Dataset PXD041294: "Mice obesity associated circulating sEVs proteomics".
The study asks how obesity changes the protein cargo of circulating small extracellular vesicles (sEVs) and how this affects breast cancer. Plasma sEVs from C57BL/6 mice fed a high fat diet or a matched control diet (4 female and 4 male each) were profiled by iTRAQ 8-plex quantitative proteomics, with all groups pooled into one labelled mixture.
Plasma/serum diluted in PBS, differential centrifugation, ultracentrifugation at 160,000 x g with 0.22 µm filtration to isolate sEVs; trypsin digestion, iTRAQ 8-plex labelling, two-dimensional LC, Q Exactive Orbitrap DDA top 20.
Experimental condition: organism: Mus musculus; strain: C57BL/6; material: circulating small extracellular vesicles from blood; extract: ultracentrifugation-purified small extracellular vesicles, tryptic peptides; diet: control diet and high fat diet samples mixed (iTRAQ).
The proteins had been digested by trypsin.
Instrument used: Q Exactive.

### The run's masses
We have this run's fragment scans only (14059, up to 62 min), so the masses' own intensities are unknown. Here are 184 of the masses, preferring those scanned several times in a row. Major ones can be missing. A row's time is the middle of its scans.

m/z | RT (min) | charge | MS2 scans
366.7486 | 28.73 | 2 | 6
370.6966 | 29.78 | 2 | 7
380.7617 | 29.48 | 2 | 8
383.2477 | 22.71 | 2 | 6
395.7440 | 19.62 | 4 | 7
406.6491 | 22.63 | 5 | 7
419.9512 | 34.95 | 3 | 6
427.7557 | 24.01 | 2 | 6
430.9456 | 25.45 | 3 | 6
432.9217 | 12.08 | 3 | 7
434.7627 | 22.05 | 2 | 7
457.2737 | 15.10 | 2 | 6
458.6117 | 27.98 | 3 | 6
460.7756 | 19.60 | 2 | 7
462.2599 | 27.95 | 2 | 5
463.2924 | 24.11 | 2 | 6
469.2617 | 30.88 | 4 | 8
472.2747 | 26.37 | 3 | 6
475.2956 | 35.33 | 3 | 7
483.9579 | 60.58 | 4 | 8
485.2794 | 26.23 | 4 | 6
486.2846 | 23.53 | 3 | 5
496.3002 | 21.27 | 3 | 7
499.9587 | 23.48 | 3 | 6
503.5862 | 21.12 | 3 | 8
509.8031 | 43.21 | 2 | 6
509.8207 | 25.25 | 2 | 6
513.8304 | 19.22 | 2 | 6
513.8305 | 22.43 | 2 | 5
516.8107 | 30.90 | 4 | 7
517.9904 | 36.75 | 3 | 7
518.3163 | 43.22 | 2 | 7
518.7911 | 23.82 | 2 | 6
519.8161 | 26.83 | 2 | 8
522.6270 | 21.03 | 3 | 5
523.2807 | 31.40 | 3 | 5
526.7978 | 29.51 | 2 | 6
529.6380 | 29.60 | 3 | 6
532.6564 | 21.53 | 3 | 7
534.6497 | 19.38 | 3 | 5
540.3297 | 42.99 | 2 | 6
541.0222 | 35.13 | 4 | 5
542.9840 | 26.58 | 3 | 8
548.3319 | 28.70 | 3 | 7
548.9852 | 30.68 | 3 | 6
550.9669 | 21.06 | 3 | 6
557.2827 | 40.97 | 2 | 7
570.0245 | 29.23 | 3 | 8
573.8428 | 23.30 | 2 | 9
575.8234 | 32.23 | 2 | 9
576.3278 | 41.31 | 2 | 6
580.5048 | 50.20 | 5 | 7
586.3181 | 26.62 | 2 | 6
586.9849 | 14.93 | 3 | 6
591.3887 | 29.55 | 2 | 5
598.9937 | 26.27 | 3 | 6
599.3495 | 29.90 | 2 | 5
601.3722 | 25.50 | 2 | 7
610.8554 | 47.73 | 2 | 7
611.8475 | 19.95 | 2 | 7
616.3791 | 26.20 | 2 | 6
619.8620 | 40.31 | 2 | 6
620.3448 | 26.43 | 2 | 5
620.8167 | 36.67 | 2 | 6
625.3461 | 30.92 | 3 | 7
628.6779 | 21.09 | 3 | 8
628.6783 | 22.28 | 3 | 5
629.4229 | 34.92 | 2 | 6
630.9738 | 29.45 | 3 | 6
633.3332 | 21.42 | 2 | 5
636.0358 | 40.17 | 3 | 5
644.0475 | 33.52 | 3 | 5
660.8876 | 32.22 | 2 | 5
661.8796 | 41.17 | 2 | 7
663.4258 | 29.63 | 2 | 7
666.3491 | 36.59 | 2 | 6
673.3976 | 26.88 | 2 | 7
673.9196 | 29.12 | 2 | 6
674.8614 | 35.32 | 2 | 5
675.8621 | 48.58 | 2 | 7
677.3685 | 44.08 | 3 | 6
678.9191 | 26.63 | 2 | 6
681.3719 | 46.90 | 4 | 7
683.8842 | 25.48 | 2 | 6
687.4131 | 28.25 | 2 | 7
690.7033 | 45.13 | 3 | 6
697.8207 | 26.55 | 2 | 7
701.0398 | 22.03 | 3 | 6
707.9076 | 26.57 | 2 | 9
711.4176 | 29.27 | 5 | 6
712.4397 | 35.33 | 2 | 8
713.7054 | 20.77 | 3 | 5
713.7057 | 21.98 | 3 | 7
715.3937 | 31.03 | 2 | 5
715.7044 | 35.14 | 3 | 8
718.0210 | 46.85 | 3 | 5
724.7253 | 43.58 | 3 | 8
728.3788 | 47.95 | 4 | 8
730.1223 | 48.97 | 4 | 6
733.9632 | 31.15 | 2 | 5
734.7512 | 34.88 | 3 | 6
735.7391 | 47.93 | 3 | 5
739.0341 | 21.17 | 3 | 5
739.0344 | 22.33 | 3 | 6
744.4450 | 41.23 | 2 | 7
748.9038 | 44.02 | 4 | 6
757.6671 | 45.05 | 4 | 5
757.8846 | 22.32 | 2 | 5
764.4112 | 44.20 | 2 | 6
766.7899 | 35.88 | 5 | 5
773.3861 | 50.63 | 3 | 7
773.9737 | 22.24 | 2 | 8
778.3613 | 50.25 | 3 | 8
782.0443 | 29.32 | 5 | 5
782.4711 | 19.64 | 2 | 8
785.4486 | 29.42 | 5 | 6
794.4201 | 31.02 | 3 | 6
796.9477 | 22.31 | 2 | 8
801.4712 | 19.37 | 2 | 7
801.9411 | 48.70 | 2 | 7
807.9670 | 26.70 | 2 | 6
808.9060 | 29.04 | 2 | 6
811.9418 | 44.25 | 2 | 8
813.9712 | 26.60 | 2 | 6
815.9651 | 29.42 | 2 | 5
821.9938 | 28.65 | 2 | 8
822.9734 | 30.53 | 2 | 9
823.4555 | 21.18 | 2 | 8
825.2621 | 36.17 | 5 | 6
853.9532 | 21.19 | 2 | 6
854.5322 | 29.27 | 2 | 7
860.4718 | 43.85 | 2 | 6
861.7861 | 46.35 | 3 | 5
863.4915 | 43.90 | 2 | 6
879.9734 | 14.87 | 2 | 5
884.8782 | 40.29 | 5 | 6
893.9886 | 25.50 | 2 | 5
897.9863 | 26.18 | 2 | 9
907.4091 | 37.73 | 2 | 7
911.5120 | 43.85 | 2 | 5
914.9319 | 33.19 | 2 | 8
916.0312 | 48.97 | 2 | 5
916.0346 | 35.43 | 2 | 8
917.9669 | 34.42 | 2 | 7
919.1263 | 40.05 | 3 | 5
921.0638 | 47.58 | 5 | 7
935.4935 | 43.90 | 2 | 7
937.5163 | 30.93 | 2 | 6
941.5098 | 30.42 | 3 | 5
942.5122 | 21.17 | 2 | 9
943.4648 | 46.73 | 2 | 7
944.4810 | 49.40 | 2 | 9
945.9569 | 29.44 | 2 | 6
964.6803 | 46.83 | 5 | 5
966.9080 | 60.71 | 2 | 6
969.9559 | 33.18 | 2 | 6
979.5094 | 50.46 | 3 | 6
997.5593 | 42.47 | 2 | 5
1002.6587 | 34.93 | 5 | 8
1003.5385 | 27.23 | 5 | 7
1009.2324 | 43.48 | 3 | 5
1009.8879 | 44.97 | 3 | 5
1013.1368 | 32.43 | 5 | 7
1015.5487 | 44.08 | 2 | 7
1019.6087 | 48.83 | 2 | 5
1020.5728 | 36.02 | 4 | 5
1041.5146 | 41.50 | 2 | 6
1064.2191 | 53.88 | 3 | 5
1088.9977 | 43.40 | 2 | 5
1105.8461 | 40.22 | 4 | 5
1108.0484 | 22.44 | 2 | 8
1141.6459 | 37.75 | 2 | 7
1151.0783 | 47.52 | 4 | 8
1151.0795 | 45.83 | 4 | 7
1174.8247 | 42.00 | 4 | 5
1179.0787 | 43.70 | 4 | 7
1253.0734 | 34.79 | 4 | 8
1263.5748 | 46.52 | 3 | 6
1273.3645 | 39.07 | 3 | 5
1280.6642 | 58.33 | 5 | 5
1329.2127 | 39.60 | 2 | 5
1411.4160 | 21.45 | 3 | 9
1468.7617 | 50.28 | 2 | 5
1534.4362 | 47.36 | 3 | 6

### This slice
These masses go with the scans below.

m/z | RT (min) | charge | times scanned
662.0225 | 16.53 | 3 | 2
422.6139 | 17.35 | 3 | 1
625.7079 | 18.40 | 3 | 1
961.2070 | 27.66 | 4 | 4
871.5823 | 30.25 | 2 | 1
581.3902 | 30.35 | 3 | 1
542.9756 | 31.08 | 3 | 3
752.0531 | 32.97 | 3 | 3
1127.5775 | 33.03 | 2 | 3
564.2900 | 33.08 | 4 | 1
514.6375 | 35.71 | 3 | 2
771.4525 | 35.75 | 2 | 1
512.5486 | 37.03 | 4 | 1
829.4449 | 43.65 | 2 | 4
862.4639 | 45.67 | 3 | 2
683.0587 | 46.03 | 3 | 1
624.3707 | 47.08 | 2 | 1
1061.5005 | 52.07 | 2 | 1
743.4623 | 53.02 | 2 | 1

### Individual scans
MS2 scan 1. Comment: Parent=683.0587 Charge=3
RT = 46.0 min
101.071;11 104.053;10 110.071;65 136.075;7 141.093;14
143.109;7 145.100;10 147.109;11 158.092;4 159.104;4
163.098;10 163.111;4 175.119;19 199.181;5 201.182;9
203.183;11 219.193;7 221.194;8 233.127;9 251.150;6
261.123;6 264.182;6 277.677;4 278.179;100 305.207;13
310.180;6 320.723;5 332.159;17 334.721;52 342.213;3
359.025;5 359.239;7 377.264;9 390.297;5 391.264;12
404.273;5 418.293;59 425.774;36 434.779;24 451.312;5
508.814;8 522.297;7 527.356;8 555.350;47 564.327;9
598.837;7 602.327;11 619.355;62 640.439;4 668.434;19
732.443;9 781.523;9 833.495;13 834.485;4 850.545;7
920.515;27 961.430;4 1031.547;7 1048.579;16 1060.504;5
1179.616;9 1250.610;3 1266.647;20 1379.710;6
Top hit: (itraq8)-IHLISMQSTIPYALR
ID confidence: confident, 99%
Interpreted peaks:
mz,ion
175.119,y1
359.239,y3
522.297,y4
619.355,y5
310.180,y5++
732.443,y6
833.495,y7
920.515,y8
1048.579,y9
1179.616,y10
1266.647,y11
1379.710,y12
418.293,b1
555.350,b2
278.179,b2++
668.434,b3
334.721,b3++
781.523,b4
391.264,b4++
434.779,b5++
564.327,b7++
158.092,y1-NH3
342.213,y3-NH3
602.327,y5-NH3
1031.547,y9-NH3
850.545,b5-H2O
425.774,b5-H2O++
598.837,b8-H2O++
390.297,a1
527.356,a2
640.439,a3
233.127,int. PY-CO
251.150,int. HL
261.123,int. PY
332.159,int. PYA
101.071,Imm-Q
104.053,Imm-M
110.071,Imm-H
136.075,Imm-Y

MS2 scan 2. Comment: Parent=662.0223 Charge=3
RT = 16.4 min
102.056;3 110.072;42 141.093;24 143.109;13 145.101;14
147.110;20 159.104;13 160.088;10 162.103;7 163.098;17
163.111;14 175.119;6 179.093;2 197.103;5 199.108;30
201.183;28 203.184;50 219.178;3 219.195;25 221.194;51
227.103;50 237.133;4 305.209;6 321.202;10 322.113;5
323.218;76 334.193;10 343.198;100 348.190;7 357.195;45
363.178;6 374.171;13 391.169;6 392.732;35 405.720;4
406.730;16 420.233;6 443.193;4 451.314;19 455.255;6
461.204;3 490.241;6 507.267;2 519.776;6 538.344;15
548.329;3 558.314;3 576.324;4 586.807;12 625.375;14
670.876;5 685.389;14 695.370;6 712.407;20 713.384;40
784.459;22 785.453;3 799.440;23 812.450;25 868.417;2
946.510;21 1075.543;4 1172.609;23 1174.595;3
Top hit: (itraq8)-PSSHVPEFSSSSK(itraq8)
ID confidence: confident, 99%
Interpreted peaks:
mz,ion
451.314,y1
538.344,y2
625.375,y3
712.407,y4
799.440,y5
946.510,y6
1075.543,y7
1172.609,y8
586.807,y8++
576.324,b3
713.384,b4
357.195,b4++
812.450,b5
406.730,b5++
455.255,b6++
519.776,b7++
558.314,b3-H2O
695.370,b4-H2O
348.190,b4-H2O++
548.329,a3
685.389,a4
784.459,a5
374.171,int. PEF
102.056,Imm-E
110.072,Imm-H
305.209,whole tag

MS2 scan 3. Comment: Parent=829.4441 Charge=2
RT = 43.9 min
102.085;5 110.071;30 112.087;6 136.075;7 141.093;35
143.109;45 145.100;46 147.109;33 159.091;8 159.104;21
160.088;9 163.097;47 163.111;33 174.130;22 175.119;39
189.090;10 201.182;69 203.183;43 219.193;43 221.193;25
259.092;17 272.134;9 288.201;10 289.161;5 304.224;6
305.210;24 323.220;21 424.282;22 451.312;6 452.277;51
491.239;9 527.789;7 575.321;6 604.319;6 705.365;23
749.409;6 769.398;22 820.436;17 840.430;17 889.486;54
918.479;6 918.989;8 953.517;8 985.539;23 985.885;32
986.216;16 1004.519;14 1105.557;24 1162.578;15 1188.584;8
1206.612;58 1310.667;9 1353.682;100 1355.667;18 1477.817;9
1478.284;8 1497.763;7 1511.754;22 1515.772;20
Top hit: (itraq8)-FTTDAITLAMNR
ID confidence: confident, 99%
Interpreted peaks:
mz,ion
175.119,y1
289.161,y2
491.239,y4
604.319,y5
705.365,y6
889.486,y8
1004.519,y9
1105.557,y10
1206.612,y11
452.277,b1
769.398,b4
840.430,b5
953.517,b6
272.134,y2-NH3
1188.584,y11-H2O
424.282,a1
820.436,parent-H2O++
112.087,Imm-R-NH3
305.210,whole tag

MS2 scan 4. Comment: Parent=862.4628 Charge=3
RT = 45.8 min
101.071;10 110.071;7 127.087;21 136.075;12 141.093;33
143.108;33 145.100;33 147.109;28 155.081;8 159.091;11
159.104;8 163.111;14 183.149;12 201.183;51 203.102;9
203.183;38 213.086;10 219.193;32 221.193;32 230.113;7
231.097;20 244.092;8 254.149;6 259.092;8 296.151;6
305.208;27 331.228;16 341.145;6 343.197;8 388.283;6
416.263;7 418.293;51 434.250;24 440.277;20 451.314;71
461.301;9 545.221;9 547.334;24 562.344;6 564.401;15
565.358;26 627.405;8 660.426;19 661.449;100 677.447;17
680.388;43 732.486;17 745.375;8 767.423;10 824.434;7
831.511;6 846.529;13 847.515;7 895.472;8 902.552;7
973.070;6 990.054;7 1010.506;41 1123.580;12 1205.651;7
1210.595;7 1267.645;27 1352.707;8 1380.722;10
Top hit: (itraq8)-IFN(deam)SGADLSGITEENAPLK(itraq8)
ID confidence: confident, 99%
Interpreted peaks:
mz,ion
451.314,y1
564.401,y2
661.449,y3
331.228,y3++
732.486,y4
846.529,y5
1205.651,y8
418.293,b1
565.358,b2
680.388,b3
767.423,b4
824.434,b5
895.472,b6
1010.506,b7
1123.580,b8
1210.595,b9
1267.645,b10
1380.722,b11
203.102,int. TE-CO
213.086,int. TE-H2O
231.097,int. TE
244.092,int. EN
259.092,int. EE
305.208,whole tag

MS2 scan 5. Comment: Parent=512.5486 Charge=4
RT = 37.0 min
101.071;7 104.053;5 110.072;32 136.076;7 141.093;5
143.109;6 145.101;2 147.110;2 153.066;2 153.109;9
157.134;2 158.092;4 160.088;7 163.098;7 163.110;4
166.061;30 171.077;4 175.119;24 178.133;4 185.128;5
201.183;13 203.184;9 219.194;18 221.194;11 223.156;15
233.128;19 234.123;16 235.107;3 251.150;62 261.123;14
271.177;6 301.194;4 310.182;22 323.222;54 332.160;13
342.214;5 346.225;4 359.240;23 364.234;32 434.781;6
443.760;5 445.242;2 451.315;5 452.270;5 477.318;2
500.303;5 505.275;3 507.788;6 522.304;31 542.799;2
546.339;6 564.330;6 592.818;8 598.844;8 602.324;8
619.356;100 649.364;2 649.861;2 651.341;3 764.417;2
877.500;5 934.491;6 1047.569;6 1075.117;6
Same neutral mass as scan 1, in a different charge state, but 9 min earlier. The peaks in common include that scan's b5++, b7++, y1, y3, y4, y5 and y5++.
Top hit: (itraq8)-IHLISMQSTIPYALR
ID confidence: confident, 99%
Interpreted peaks:
mz,ion
175.119,y1
359.240,y3
522.304,y4
619.356,y5
310.182,y5++
434.781,b5++
500.303,b6++
564.330,b7++
158.092,y1-NH3
271.177,y2-NH3
342.214,y3-NH3
505.275,y4-NH3
602.324,y5-NH3
598.844,b8-H2O++
649.364,b9-H2O++
649.861,b9-NH3++
332.160,int. PYA
364.234,int. HLI
445.242,int. IPYA
101.071,Imm-Q
104.053,Imm-M
110.072,Imm-H
136.076,Imm-Y

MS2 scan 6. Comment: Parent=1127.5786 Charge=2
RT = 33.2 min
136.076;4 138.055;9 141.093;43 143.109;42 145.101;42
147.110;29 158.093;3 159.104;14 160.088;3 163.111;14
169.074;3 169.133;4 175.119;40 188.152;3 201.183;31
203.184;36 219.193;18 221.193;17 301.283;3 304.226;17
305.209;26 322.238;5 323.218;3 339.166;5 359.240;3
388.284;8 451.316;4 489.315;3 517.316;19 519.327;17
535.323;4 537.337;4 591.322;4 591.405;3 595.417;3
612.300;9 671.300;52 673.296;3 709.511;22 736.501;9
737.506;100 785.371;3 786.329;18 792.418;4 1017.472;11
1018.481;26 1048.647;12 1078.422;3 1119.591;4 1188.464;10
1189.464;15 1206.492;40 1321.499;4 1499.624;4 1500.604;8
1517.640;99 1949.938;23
Top hit: [+304.2054]-K[+304.2054]PVDQYEDC[+45.9877]YLAR
ID confidence: fairly confident, 90%
Interpreted peaks:
mz,ion
175.119,y1
359.240,y3
671.300,y5
786.329,y6
1078.422,y8
1206.492,y9
1321.499,y10
1517.640,y12
737.506,b1
1048.647,b4
792.418,b8++
158.093,y1-NH3
1188.464,y9-H2O
1189.464,y9-NH3
1499.624,y12-H2O
1500.604,y12-NH3
709.511,a1
136.076,Imm-Y

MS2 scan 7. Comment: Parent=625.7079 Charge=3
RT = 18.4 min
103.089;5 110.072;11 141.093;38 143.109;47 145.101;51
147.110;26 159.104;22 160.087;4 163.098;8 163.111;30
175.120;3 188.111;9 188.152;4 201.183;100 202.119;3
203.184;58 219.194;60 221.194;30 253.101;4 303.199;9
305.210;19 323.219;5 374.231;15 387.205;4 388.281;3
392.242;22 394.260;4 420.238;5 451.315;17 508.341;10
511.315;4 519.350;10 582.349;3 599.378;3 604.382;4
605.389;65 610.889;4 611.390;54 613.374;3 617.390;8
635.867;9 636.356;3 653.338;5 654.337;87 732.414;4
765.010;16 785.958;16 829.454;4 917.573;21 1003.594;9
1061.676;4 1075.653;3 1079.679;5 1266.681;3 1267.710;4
Top hit: (itraq8)-SFDPSK(itraq8)PGK(itraq8)
ID confidence: confident, 99%
Interpreted peaks:
mz,ion
451.315,y1
508.341,y2
605.389,y3
303.199,y3++
519.350,y4++
611.390,y6++
392.242,b1
654.337,b3
635.867,b6++
511.315,a2
599.378,int. PSK(itraq8)-H2O
617.390,int. PSK(itraq8)
732.414,int. DPSK(itraq8)
305.210,whole tag

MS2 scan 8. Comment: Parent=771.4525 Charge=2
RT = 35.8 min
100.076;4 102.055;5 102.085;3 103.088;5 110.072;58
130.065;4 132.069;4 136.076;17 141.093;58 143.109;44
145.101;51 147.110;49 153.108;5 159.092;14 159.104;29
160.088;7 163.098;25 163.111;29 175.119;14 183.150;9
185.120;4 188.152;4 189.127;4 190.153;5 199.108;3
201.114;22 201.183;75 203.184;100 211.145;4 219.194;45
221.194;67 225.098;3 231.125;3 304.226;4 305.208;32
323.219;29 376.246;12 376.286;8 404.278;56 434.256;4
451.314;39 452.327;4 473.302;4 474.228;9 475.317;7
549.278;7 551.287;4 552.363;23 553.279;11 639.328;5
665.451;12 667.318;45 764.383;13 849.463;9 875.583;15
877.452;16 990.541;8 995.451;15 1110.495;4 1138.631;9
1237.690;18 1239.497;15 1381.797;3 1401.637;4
Top hit: [+304.2054]-VC[+45.9877]NPIITK[+304.2054]
ID confidence: fairly confident, 90%
Interpreted peaks:
mz,ion
451.314,y1
552.363,y2
665.451,y3
875.583,y5
1138.631,y7
404.278,b1
553.279,b2
667.318,b3
764.383,b4
877.452,b5
990.541,b6
376.286,a1
639.328,a3
849.463,a5

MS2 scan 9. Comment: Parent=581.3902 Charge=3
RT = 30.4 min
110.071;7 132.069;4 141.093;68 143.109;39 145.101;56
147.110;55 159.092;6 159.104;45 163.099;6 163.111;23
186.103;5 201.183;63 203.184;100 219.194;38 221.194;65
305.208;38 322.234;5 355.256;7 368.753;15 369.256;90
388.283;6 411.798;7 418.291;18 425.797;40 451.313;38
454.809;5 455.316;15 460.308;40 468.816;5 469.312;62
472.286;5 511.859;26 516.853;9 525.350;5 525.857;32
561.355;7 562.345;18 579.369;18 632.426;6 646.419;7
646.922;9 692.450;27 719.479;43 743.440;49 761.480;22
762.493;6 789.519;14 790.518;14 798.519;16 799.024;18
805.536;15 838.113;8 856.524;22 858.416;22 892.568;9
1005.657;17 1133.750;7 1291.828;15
Top hit: (itraq8)-K(itraq8)LSLLQK(itraq8)
ID confidence: confident, 99%
Interpreted peaks:
mz,ion
451.313,y1
579.369,y2
692.450,y3
805.536,y4
892.568,y5
1005.657,y6
369.256,b1++
425.797,b2++
469.312,b3++
525.857,b4++
646.419,b6++
562.345,y2-NH3
460.308,b3-H2O++
516.853,b4-H2O++
305.208,whole tag
646.922,b6++ M+1

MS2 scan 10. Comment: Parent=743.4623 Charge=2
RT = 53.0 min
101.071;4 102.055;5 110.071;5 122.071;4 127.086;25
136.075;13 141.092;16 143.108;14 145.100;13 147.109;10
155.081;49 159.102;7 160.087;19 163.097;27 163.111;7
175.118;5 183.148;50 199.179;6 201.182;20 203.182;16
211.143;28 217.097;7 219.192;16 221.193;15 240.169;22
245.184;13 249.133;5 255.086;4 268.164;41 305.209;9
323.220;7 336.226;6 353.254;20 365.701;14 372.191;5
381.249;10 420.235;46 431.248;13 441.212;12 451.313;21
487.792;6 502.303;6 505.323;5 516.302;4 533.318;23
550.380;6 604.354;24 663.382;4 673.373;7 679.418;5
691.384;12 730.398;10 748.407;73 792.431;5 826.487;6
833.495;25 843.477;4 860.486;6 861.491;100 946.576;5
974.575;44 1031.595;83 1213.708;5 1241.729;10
Top hit: (itraq8)-DIASGLIGPLIL
ID confidence: confident, 99%
Interpreted peaks:
mz,ion
245.184,y2
420.235,b1
533.318,b2
604.354,b3
691.384,b4
748.407,b5
861.491,b6
974.575,b7
1031.595,b8
1241.729,b10
673.373,b4-H2O
730.398,b5-H2O
843.477,b6-H2O
505.323,a2
833.495,a6
946.576,a7
127.086,int. GP-CO
155.081,int. GP
183.148,int. PL-CO
211.143,int. PL
268.164,int. IGP
381.249,int. LIGP
305.209,whole tag

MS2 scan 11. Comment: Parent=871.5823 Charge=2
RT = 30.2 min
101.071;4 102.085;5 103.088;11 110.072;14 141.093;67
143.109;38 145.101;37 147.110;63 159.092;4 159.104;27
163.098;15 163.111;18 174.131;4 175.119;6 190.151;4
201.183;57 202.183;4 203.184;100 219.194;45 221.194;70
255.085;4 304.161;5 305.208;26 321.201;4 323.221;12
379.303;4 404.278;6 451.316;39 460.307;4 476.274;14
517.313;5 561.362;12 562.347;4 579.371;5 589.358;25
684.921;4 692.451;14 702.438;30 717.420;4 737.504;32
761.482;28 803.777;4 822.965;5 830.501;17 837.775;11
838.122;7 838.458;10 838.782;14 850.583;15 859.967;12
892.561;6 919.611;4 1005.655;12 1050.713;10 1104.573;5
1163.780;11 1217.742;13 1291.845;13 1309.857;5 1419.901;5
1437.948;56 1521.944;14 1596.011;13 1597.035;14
Same neutral mass as scan 9, at another charge and at about the same time. Recurring here: scan 9's y1, y2, y3, y5 and y6.
Top hit: (itraq8)-K(itraq8)LSLLQK(itraq8)
ID confidence: fairly confident, 90%
Interpreted peaks:
mz,ion
451.316,y1
579.371,y2
692.451,y3
892.561,y5
1005.655,y6
737.504,b1
850.583,b2
1050.713,b4
1163.780,b5
1291.845,b6
561.362,y2-H2O
562.347,y2-NH3
919.611,b3-H2O
305.208,whole tag

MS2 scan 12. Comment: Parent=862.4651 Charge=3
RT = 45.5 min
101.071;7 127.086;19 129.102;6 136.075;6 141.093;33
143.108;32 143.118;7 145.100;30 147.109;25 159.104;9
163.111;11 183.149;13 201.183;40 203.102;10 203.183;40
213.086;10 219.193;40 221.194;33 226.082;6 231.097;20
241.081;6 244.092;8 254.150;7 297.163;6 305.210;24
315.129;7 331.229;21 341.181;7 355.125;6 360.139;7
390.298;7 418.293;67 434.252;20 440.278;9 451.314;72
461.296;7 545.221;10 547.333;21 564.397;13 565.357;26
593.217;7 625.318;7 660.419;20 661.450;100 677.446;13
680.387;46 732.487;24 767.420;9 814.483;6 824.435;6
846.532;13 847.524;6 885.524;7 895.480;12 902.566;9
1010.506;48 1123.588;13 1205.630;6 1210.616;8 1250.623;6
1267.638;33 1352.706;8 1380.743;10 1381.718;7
The same precursor as scan 4 and at about the same time. Shared peaks include that scan's b9, b10, y1, y2, y3, y3++, y4 and y5.
Top hit: (itraq8)-IFN(deam)SGADLSGITEENAPLK(itraq8)
ID confidence: confident, 99%
Interpreted peaks:
mz,ion
451.314,y1
564.397,y2
661.450,y3
331.229,y3++
732.487,y4
846.532,y5
418.293,b1
565.357,b2
680.387,b3
767.420,b4
824.435,b5
895.480,b6
1010.506,b7
1123.588,b8
1210.616,b9
1267.638,b10
1250.623,b10-NH3
390.298,a1
203.102,int. TE-CO
213.086,int. TE-H2O
226.082,int. EN-H2O
231.097,int. TE
244.092,int. EN
315.129,int. ENA
360.139,int. TEE
305.210,whole tag

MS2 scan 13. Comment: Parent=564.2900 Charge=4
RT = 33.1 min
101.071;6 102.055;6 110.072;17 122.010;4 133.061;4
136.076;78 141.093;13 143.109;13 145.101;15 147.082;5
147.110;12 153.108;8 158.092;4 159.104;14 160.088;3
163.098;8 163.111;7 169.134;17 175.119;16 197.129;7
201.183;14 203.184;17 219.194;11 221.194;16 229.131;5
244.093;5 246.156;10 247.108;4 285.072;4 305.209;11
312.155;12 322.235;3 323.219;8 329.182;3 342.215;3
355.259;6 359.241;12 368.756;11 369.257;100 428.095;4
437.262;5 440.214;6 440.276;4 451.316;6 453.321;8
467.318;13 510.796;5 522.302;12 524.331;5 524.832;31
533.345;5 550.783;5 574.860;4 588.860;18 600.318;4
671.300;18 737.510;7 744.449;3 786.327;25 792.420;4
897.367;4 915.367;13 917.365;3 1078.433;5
The same neutral mass as scan 6, at another charge and at about the same time. Recurring here: that scan's b1, b8++, y1, y3, y5, y6 and y8.
Top hit: [+304.2054]-K[+304.2054]PVDQYEDC[+45.9877]YLAR
ID confidence: fairly confident, 90%
Interpreted peaks:
mz,ion
175.119,y1
246.156,y2
359.241,y3
522.302,y4
671.300,y5
786.327,y6
915.367,y7
1078.433,y8
737.510,b1
369.257,b1++
467.318,b3++
524.832,b4++
588.860,b5++
792.420,b8++
158.092,y1-NH3
229.131,y2-NH3
342.215,y3-NH3
897.367,y7-H2O
169.134,int. PV-CO
197.129,int. PV
244.093,int. DQ
312.155,int. PVD
428.095,int. DC[+45.9877]Y
440.214,int. PVDQ
101.071,Imm-Q
102.055,Imm-E
136.076,Imm-Y
305.209,whole tag

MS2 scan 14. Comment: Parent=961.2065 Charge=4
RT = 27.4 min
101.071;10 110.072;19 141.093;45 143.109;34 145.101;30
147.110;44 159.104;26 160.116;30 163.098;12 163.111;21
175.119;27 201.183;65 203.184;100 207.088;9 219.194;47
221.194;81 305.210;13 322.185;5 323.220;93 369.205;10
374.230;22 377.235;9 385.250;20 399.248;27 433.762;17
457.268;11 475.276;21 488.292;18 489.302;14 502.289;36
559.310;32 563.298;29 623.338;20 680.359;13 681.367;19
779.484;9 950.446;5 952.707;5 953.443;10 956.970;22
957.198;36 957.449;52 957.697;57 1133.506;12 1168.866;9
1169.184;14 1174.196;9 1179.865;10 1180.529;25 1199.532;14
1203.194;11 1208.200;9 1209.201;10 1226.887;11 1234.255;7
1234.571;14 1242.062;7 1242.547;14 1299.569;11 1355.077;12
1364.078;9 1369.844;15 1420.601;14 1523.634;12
Top hit: no reliable match

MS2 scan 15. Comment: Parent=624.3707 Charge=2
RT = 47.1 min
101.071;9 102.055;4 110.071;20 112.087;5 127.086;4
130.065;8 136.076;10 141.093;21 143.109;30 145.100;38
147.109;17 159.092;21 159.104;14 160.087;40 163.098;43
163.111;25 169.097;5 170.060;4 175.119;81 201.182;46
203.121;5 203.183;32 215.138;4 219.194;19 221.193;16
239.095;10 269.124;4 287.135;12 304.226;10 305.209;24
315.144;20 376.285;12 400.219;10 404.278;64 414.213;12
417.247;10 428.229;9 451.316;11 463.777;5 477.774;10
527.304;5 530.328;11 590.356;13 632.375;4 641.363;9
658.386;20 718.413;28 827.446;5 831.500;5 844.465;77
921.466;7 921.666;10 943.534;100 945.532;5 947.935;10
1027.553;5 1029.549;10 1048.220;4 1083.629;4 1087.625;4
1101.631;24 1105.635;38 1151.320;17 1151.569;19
Top hit: (itraq8)-VWQILER
ID confidence: confident, 98%
Interpreted peaks:
mz,ion
175.119,y1
417.247,y3
530.328,y4
658.386,y5
844.465,y6
404.278,b1
590.356,b2
718.413,b3
831.500,b4
287.135,y2-NH3
400.219,y3-NH3
641.363,y5-NH3
827.446,y6-NH3
376.285,a1
428.229,int. WQI
101.071,Imm-Q
102.055,Imm-E
112.087,Imm-R-NH3
159.092,Imm-W

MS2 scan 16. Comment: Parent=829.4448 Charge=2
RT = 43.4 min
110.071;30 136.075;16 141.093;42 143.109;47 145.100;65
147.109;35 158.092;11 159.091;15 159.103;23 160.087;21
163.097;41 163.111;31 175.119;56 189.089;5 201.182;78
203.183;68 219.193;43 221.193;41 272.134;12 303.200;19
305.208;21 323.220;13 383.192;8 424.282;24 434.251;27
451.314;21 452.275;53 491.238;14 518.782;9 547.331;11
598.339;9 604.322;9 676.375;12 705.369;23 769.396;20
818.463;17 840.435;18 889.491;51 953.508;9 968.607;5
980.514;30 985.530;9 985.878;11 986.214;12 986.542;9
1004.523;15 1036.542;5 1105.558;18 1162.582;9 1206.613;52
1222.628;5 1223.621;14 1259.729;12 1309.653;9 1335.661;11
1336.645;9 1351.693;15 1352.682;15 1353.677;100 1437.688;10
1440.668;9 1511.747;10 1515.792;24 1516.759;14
The same precursor as scan 3. Shared peaks include scan 3's y1, y4, y5, y6, y8, y9, y10 and y11.
Top hit: (itraq8)-FTTDAITLAMNR
ID confidence: confident, 99%
Interpreted peaks:
mz,ion
175.119,y1
491.238,y4
604.322,y5
705.369,y6
818.463,y7
889.491,y8
1004.523,y9
1105.558,y10
1206.613,y11
452.275,b1
769.396,b4
840.435,b5
953.508,b6
158.092,y1-NH3
272.134,y2-NH3
1036.542,b7-H2O
424.282,a1

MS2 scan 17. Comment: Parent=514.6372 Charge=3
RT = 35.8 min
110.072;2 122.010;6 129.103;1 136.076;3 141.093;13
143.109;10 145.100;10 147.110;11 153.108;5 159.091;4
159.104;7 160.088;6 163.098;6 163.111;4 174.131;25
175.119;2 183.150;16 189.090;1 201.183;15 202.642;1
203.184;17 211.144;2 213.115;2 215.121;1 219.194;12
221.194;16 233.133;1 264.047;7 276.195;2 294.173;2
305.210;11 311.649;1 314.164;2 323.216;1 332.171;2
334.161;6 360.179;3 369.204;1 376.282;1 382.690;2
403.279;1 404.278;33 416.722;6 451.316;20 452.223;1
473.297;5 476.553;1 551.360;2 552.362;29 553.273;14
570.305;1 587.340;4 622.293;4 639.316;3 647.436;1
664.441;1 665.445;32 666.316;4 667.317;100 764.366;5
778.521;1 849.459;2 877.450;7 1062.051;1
Same neutral mass as scan 8, in a different charge state and at about the same time. The peaks in common include that scan's b1, b2, b3, b4, b5, y1, y2 and y3.
Top hit: [+304.2054]-VC[+45.9877]NPIITK[+304.2054]
ID confidence: fairly confident, 90%
Interpreted peaks:
mz,ion
451.316,y1
552.362,y2
665.445,y3
778.521,y4
404.278,b1
553.273,b2
667.317,b3
764.366,b4
877.450,b5
647.436,y3-H2O
376.282,a1
639.316,a3
849.459,a5
183.150,int. PI-CO
211.144,int. PI
264.047,int. C[+45.9877]N
305.210,whole tag

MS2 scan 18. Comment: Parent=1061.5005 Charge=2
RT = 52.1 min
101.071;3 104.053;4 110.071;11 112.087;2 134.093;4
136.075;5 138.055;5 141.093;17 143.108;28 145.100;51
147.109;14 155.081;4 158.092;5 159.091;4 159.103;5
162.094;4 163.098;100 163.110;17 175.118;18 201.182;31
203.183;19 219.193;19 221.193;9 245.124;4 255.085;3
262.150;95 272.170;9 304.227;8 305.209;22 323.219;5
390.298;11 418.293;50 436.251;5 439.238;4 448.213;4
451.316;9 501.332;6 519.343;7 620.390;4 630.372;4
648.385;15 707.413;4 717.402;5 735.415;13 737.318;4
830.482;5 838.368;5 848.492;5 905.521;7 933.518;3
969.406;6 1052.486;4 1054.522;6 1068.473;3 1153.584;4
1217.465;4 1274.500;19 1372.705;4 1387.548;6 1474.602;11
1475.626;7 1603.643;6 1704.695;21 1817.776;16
Top hit: [+304.2054]-ITESIGC[+45.9877]VMTGMTADSR
ID confidence: fairly confident, 90%
Interpreted peaks:
mz,ion
175.118,y1
262.150,y2
448.213,y4
737.318,y7
838.368,y8
969.406,y9
1068.473,y10
1217.465,y11
1274.500,y12
1474.602,y14
1603.643,y15
1704.695,y16
418.293,b1
519.343,b2
648.385,b3
735.415,b4
848.492,b5
905.521,b6
1054.522,b7
1153.584,b8
158.092,y1-NH3
245.124,y2-NH3
501.332,b2-H2O
630.372,b3-H2O
717.402,b4-H2O
830.482,b5-H2O
390.298,a1
620.390,a3
1052.486,parent-H2O++
104.053,Imm-M
112.087,Imm-R-NH3
305.209,whole tag

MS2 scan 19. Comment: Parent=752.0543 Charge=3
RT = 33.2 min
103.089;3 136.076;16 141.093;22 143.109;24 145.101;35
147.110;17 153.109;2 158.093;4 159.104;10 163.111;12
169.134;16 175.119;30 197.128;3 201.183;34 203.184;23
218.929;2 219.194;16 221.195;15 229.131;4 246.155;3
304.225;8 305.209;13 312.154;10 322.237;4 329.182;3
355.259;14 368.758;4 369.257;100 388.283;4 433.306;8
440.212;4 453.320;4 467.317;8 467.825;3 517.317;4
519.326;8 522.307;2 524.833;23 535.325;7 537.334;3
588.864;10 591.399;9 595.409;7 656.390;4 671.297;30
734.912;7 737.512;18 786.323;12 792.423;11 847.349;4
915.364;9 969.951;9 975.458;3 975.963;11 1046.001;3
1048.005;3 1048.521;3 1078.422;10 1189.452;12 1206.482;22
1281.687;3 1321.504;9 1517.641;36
Same neutral mass as scan 6, in a different charge state and at about the same time. The peaks in common include scan 6's b8++, y1, y5, y6, y8, y9, y10 and y12.
Top hit: [+304.2054]-K[+304.2054]PVDQYEDC[+45.9877]YLAR
ID confidence: fairly confident, 90%
Interpreted peaks:
mz,ion
175.119,y1
246.155,y2
522.307,y4
671.297,y5
786.323,y6
915.364,y7
1078.422,y8
1206.482,y9
1321.504,y10
1517.641,y12
737.512,b1
369.257,b1++
467.317,b3++
524.833,b4++
588.864,b5++
734.912,b7++
792.423,b8++
158.093,y1-NH3
229.131,y2-NH3
1189.452,y9-NH3
169.134,int. PV-CO
197.128,int. PV
312.154,int. PVD
440.212,int. PVDQ
136.076,Imm-Y
305.209,whole tag

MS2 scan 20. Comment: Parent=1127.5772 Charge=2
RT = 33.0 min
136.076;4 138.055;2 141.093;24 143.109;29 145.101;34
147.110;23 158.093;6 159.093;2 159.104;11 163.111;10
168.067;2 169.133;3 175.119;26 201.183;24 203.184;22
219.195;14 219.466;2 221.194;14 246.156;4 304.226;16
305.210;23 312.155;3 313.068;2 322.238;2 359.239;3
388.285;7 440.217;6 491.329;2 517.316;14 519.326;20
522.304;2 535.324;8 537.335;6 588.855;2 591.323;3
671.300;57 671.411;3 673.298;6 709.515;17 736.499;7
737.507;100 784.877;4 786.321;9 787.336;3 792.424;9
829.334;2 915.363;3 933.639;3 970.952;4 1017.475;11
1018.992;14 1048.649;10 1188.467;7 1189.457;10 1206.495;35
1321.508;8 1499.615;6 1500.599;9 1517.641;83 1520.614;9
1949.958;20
The same neutral mass as scan 19, in a different charge state and at about the same time. Shared peaks include scan 19's y2, y4, y5, y6, y7, y9, y10 and y12.
Top hit: [+304.2054]-K[+304.2054]PVDQYEDC[+45.9877]YLAR
ID confidence: fairly confident, 90%
Interpreted peaks:
mz,ion
175.119,y1
246.156,y2
359.239,y3
522.304,y4
671.300,y5
786.321,y6
915.363,y7
1206.495,y9
1321.508,y10
1517.641,y12
737.507,b1
933.639,b3
1048.649,b4
792.424,b8++
158.093,y1-NH3
1188.467,y9-H2O
1189.457,y9-NH3
1499.615,y12-H2O
1500.599,y12-NH3
709.515,a1
312.155,int. PVD
313.068,int. C[+45.9877]Y
136.076,Imm-Y
305.210,whole tag

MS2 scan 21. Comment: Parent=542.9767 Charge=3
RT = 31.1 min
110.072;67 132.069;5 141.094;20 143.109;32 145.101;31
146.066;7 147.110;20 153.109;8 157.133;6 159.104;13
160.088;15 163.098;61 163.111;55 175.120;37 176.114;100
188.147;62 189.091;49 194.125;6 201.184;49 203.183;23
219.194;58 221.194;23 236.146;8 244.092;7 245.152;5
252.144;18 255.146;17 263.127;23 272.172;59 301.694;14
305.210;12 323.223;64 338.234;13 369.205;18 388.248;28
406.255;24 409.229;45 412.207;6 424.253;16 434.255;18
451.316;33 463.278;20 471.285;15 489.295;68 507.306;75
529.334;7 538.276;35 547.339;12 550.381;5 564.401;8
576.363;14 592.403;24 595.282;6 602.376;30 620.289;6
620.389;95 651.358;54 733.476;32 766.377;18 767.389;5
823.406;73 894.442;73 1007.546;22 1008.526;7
Top hit: (itraq8)-TTLLAGDIEHPR
ID confidence: confident, 99%
Interpreted peaks:
mz,ion
175.120,y1
272.172,y2
409.229,y3
538.276,y4
651.358,y5
766.377,y6
823.406,y7
412.207,y7++
894.442,y8
406.255,b1
507.306,b2
620.389,b3
733.476,b4
255.146,y2-NH3
489.295,b2-H2O
602.376,b3-H2O
592.403,a3
244.092,int. AGD
110.072,Imm-H

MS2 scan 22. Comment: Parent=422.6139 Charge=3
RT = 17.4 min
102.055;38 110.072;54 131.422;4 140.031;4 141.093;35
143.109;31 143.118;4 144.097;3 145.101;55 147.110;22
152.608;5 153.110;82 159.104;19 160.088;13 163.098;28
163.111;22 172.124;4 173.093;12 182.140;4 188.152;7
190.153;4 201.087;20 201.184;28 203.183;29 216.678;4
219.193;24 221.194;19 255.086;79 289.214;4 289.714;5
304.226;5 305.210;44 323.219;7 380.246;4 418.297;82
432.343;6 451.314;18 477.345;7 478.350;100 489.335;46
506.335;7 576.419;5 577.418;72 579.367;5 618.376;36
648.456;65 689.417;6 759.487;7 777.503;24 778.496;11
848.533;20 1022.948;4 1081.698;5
Top hit: no peptide assigned

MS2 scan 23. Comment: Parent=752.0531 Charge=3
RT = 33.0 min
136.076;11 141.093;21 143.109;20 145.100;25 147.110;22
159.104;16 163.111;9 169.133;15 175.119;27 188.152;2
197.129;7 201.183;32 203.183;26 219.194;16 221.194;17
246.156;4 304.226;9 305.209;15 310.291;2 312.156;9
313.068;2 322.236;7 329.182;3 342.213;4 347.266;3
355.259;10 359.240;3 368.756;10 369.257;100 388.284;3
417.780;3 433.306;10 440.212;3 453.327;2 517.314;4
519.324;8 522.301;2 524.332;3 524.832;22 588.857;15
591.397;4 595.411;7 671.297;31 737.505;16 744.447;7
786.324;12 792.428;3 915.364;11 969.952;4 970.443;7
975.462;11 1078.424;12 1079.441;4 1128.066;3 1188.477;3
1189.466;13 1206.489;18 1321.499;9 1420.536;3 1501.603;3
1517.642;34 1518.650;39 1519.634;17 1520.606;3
The same neutral mass as scan 20, at another charge and at about the same time. Recurring here: that scan's y3, y4, y5, y6, y7, y9, y10 and y12.
Top hit: [+304.2054]-K[+304.2054]PVDQYEDC[+45.9877]YLAR
ID confidence: fairly confident, 90%
Interpreted peaks:
mz,ion
175.119,y1
246.156,y2
359.240,y3
522.301,y4
671.297,y5
786.324,y6
915.364,y7
1078.424,y8
1206.489,y9
1321.499,y10
1517.642,y12
737.505,b1
369.257,b1++
417.780,b2++
524.832,b4++
588.857,b5++
792.428,b8++
342.213,y3-NH3
1188.477,y9-H2O
1189.466,y9-NH3
169.133,int. PV-CO
197.129,int. PV
312.156,int. PVD
313.068,int. C[+45.9877]Y
440.212,int. PVDQ
136.076,Imm-Y
305.209,whole tag
1518.650,y12 M+1

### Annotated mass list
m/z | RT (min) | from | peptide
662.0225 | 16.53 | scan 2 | (itraq8)-PSSHVPEFSSSSK(itraq8)
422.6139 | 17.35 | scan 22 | unknown
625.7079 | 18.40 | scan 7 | (itraq8)-SFDPSK(itraq8)PGK(itraq8)
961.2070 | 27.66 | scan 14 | unknown
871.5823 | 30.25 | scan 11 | (itraq8)-K(itraq8)LSLLQK(itraq8)
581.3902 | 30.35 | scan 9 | (itraq8)-K(itraq8)LSLLQK(itraq8)
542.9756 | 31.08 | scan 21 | (itraq8)-TTLLAGDIEHPR
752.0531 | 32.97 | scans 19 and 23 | [+304.2054]-K[+304.2054]PVDQYEDC[+45.9877]YLAR
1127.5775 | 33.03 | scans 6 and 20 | [+304.2054]-K[+304.2054]PVDQYEDC[+45.9877]YLAR
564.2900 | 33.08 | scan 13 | [+304.2054]-K[+304.2054]PVDQYEDC[+45.9877]YLAR
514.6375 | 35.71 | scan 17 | [+304.2054]-VC[+45.9877]NPIITK[+304.2054]
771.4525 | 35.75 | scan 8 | [+304.2054]-VC[+45.9877]NPIITK[+304.2054]
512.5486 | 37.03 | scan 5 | (itraq8)-IHLISMQSTIPYALR
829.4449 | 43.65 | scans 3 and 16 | (itraq8)-FTTDAITLAMNR
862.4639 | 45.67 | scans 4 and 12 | (itraq8)-IFN(deam)SGADLSGITEENAPLK(itraq8)
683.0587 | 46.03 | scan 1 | (itraq8)-IHLISMQSTIPYALR
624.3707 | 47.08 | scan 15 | (itraq8)-VWQILER
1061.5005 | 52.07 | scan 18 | [+304.2054]-ITESIGC[+45.9877]VMTGMTADSR
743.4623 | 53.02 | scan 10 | (itraq8)-DIASGLIGPLIL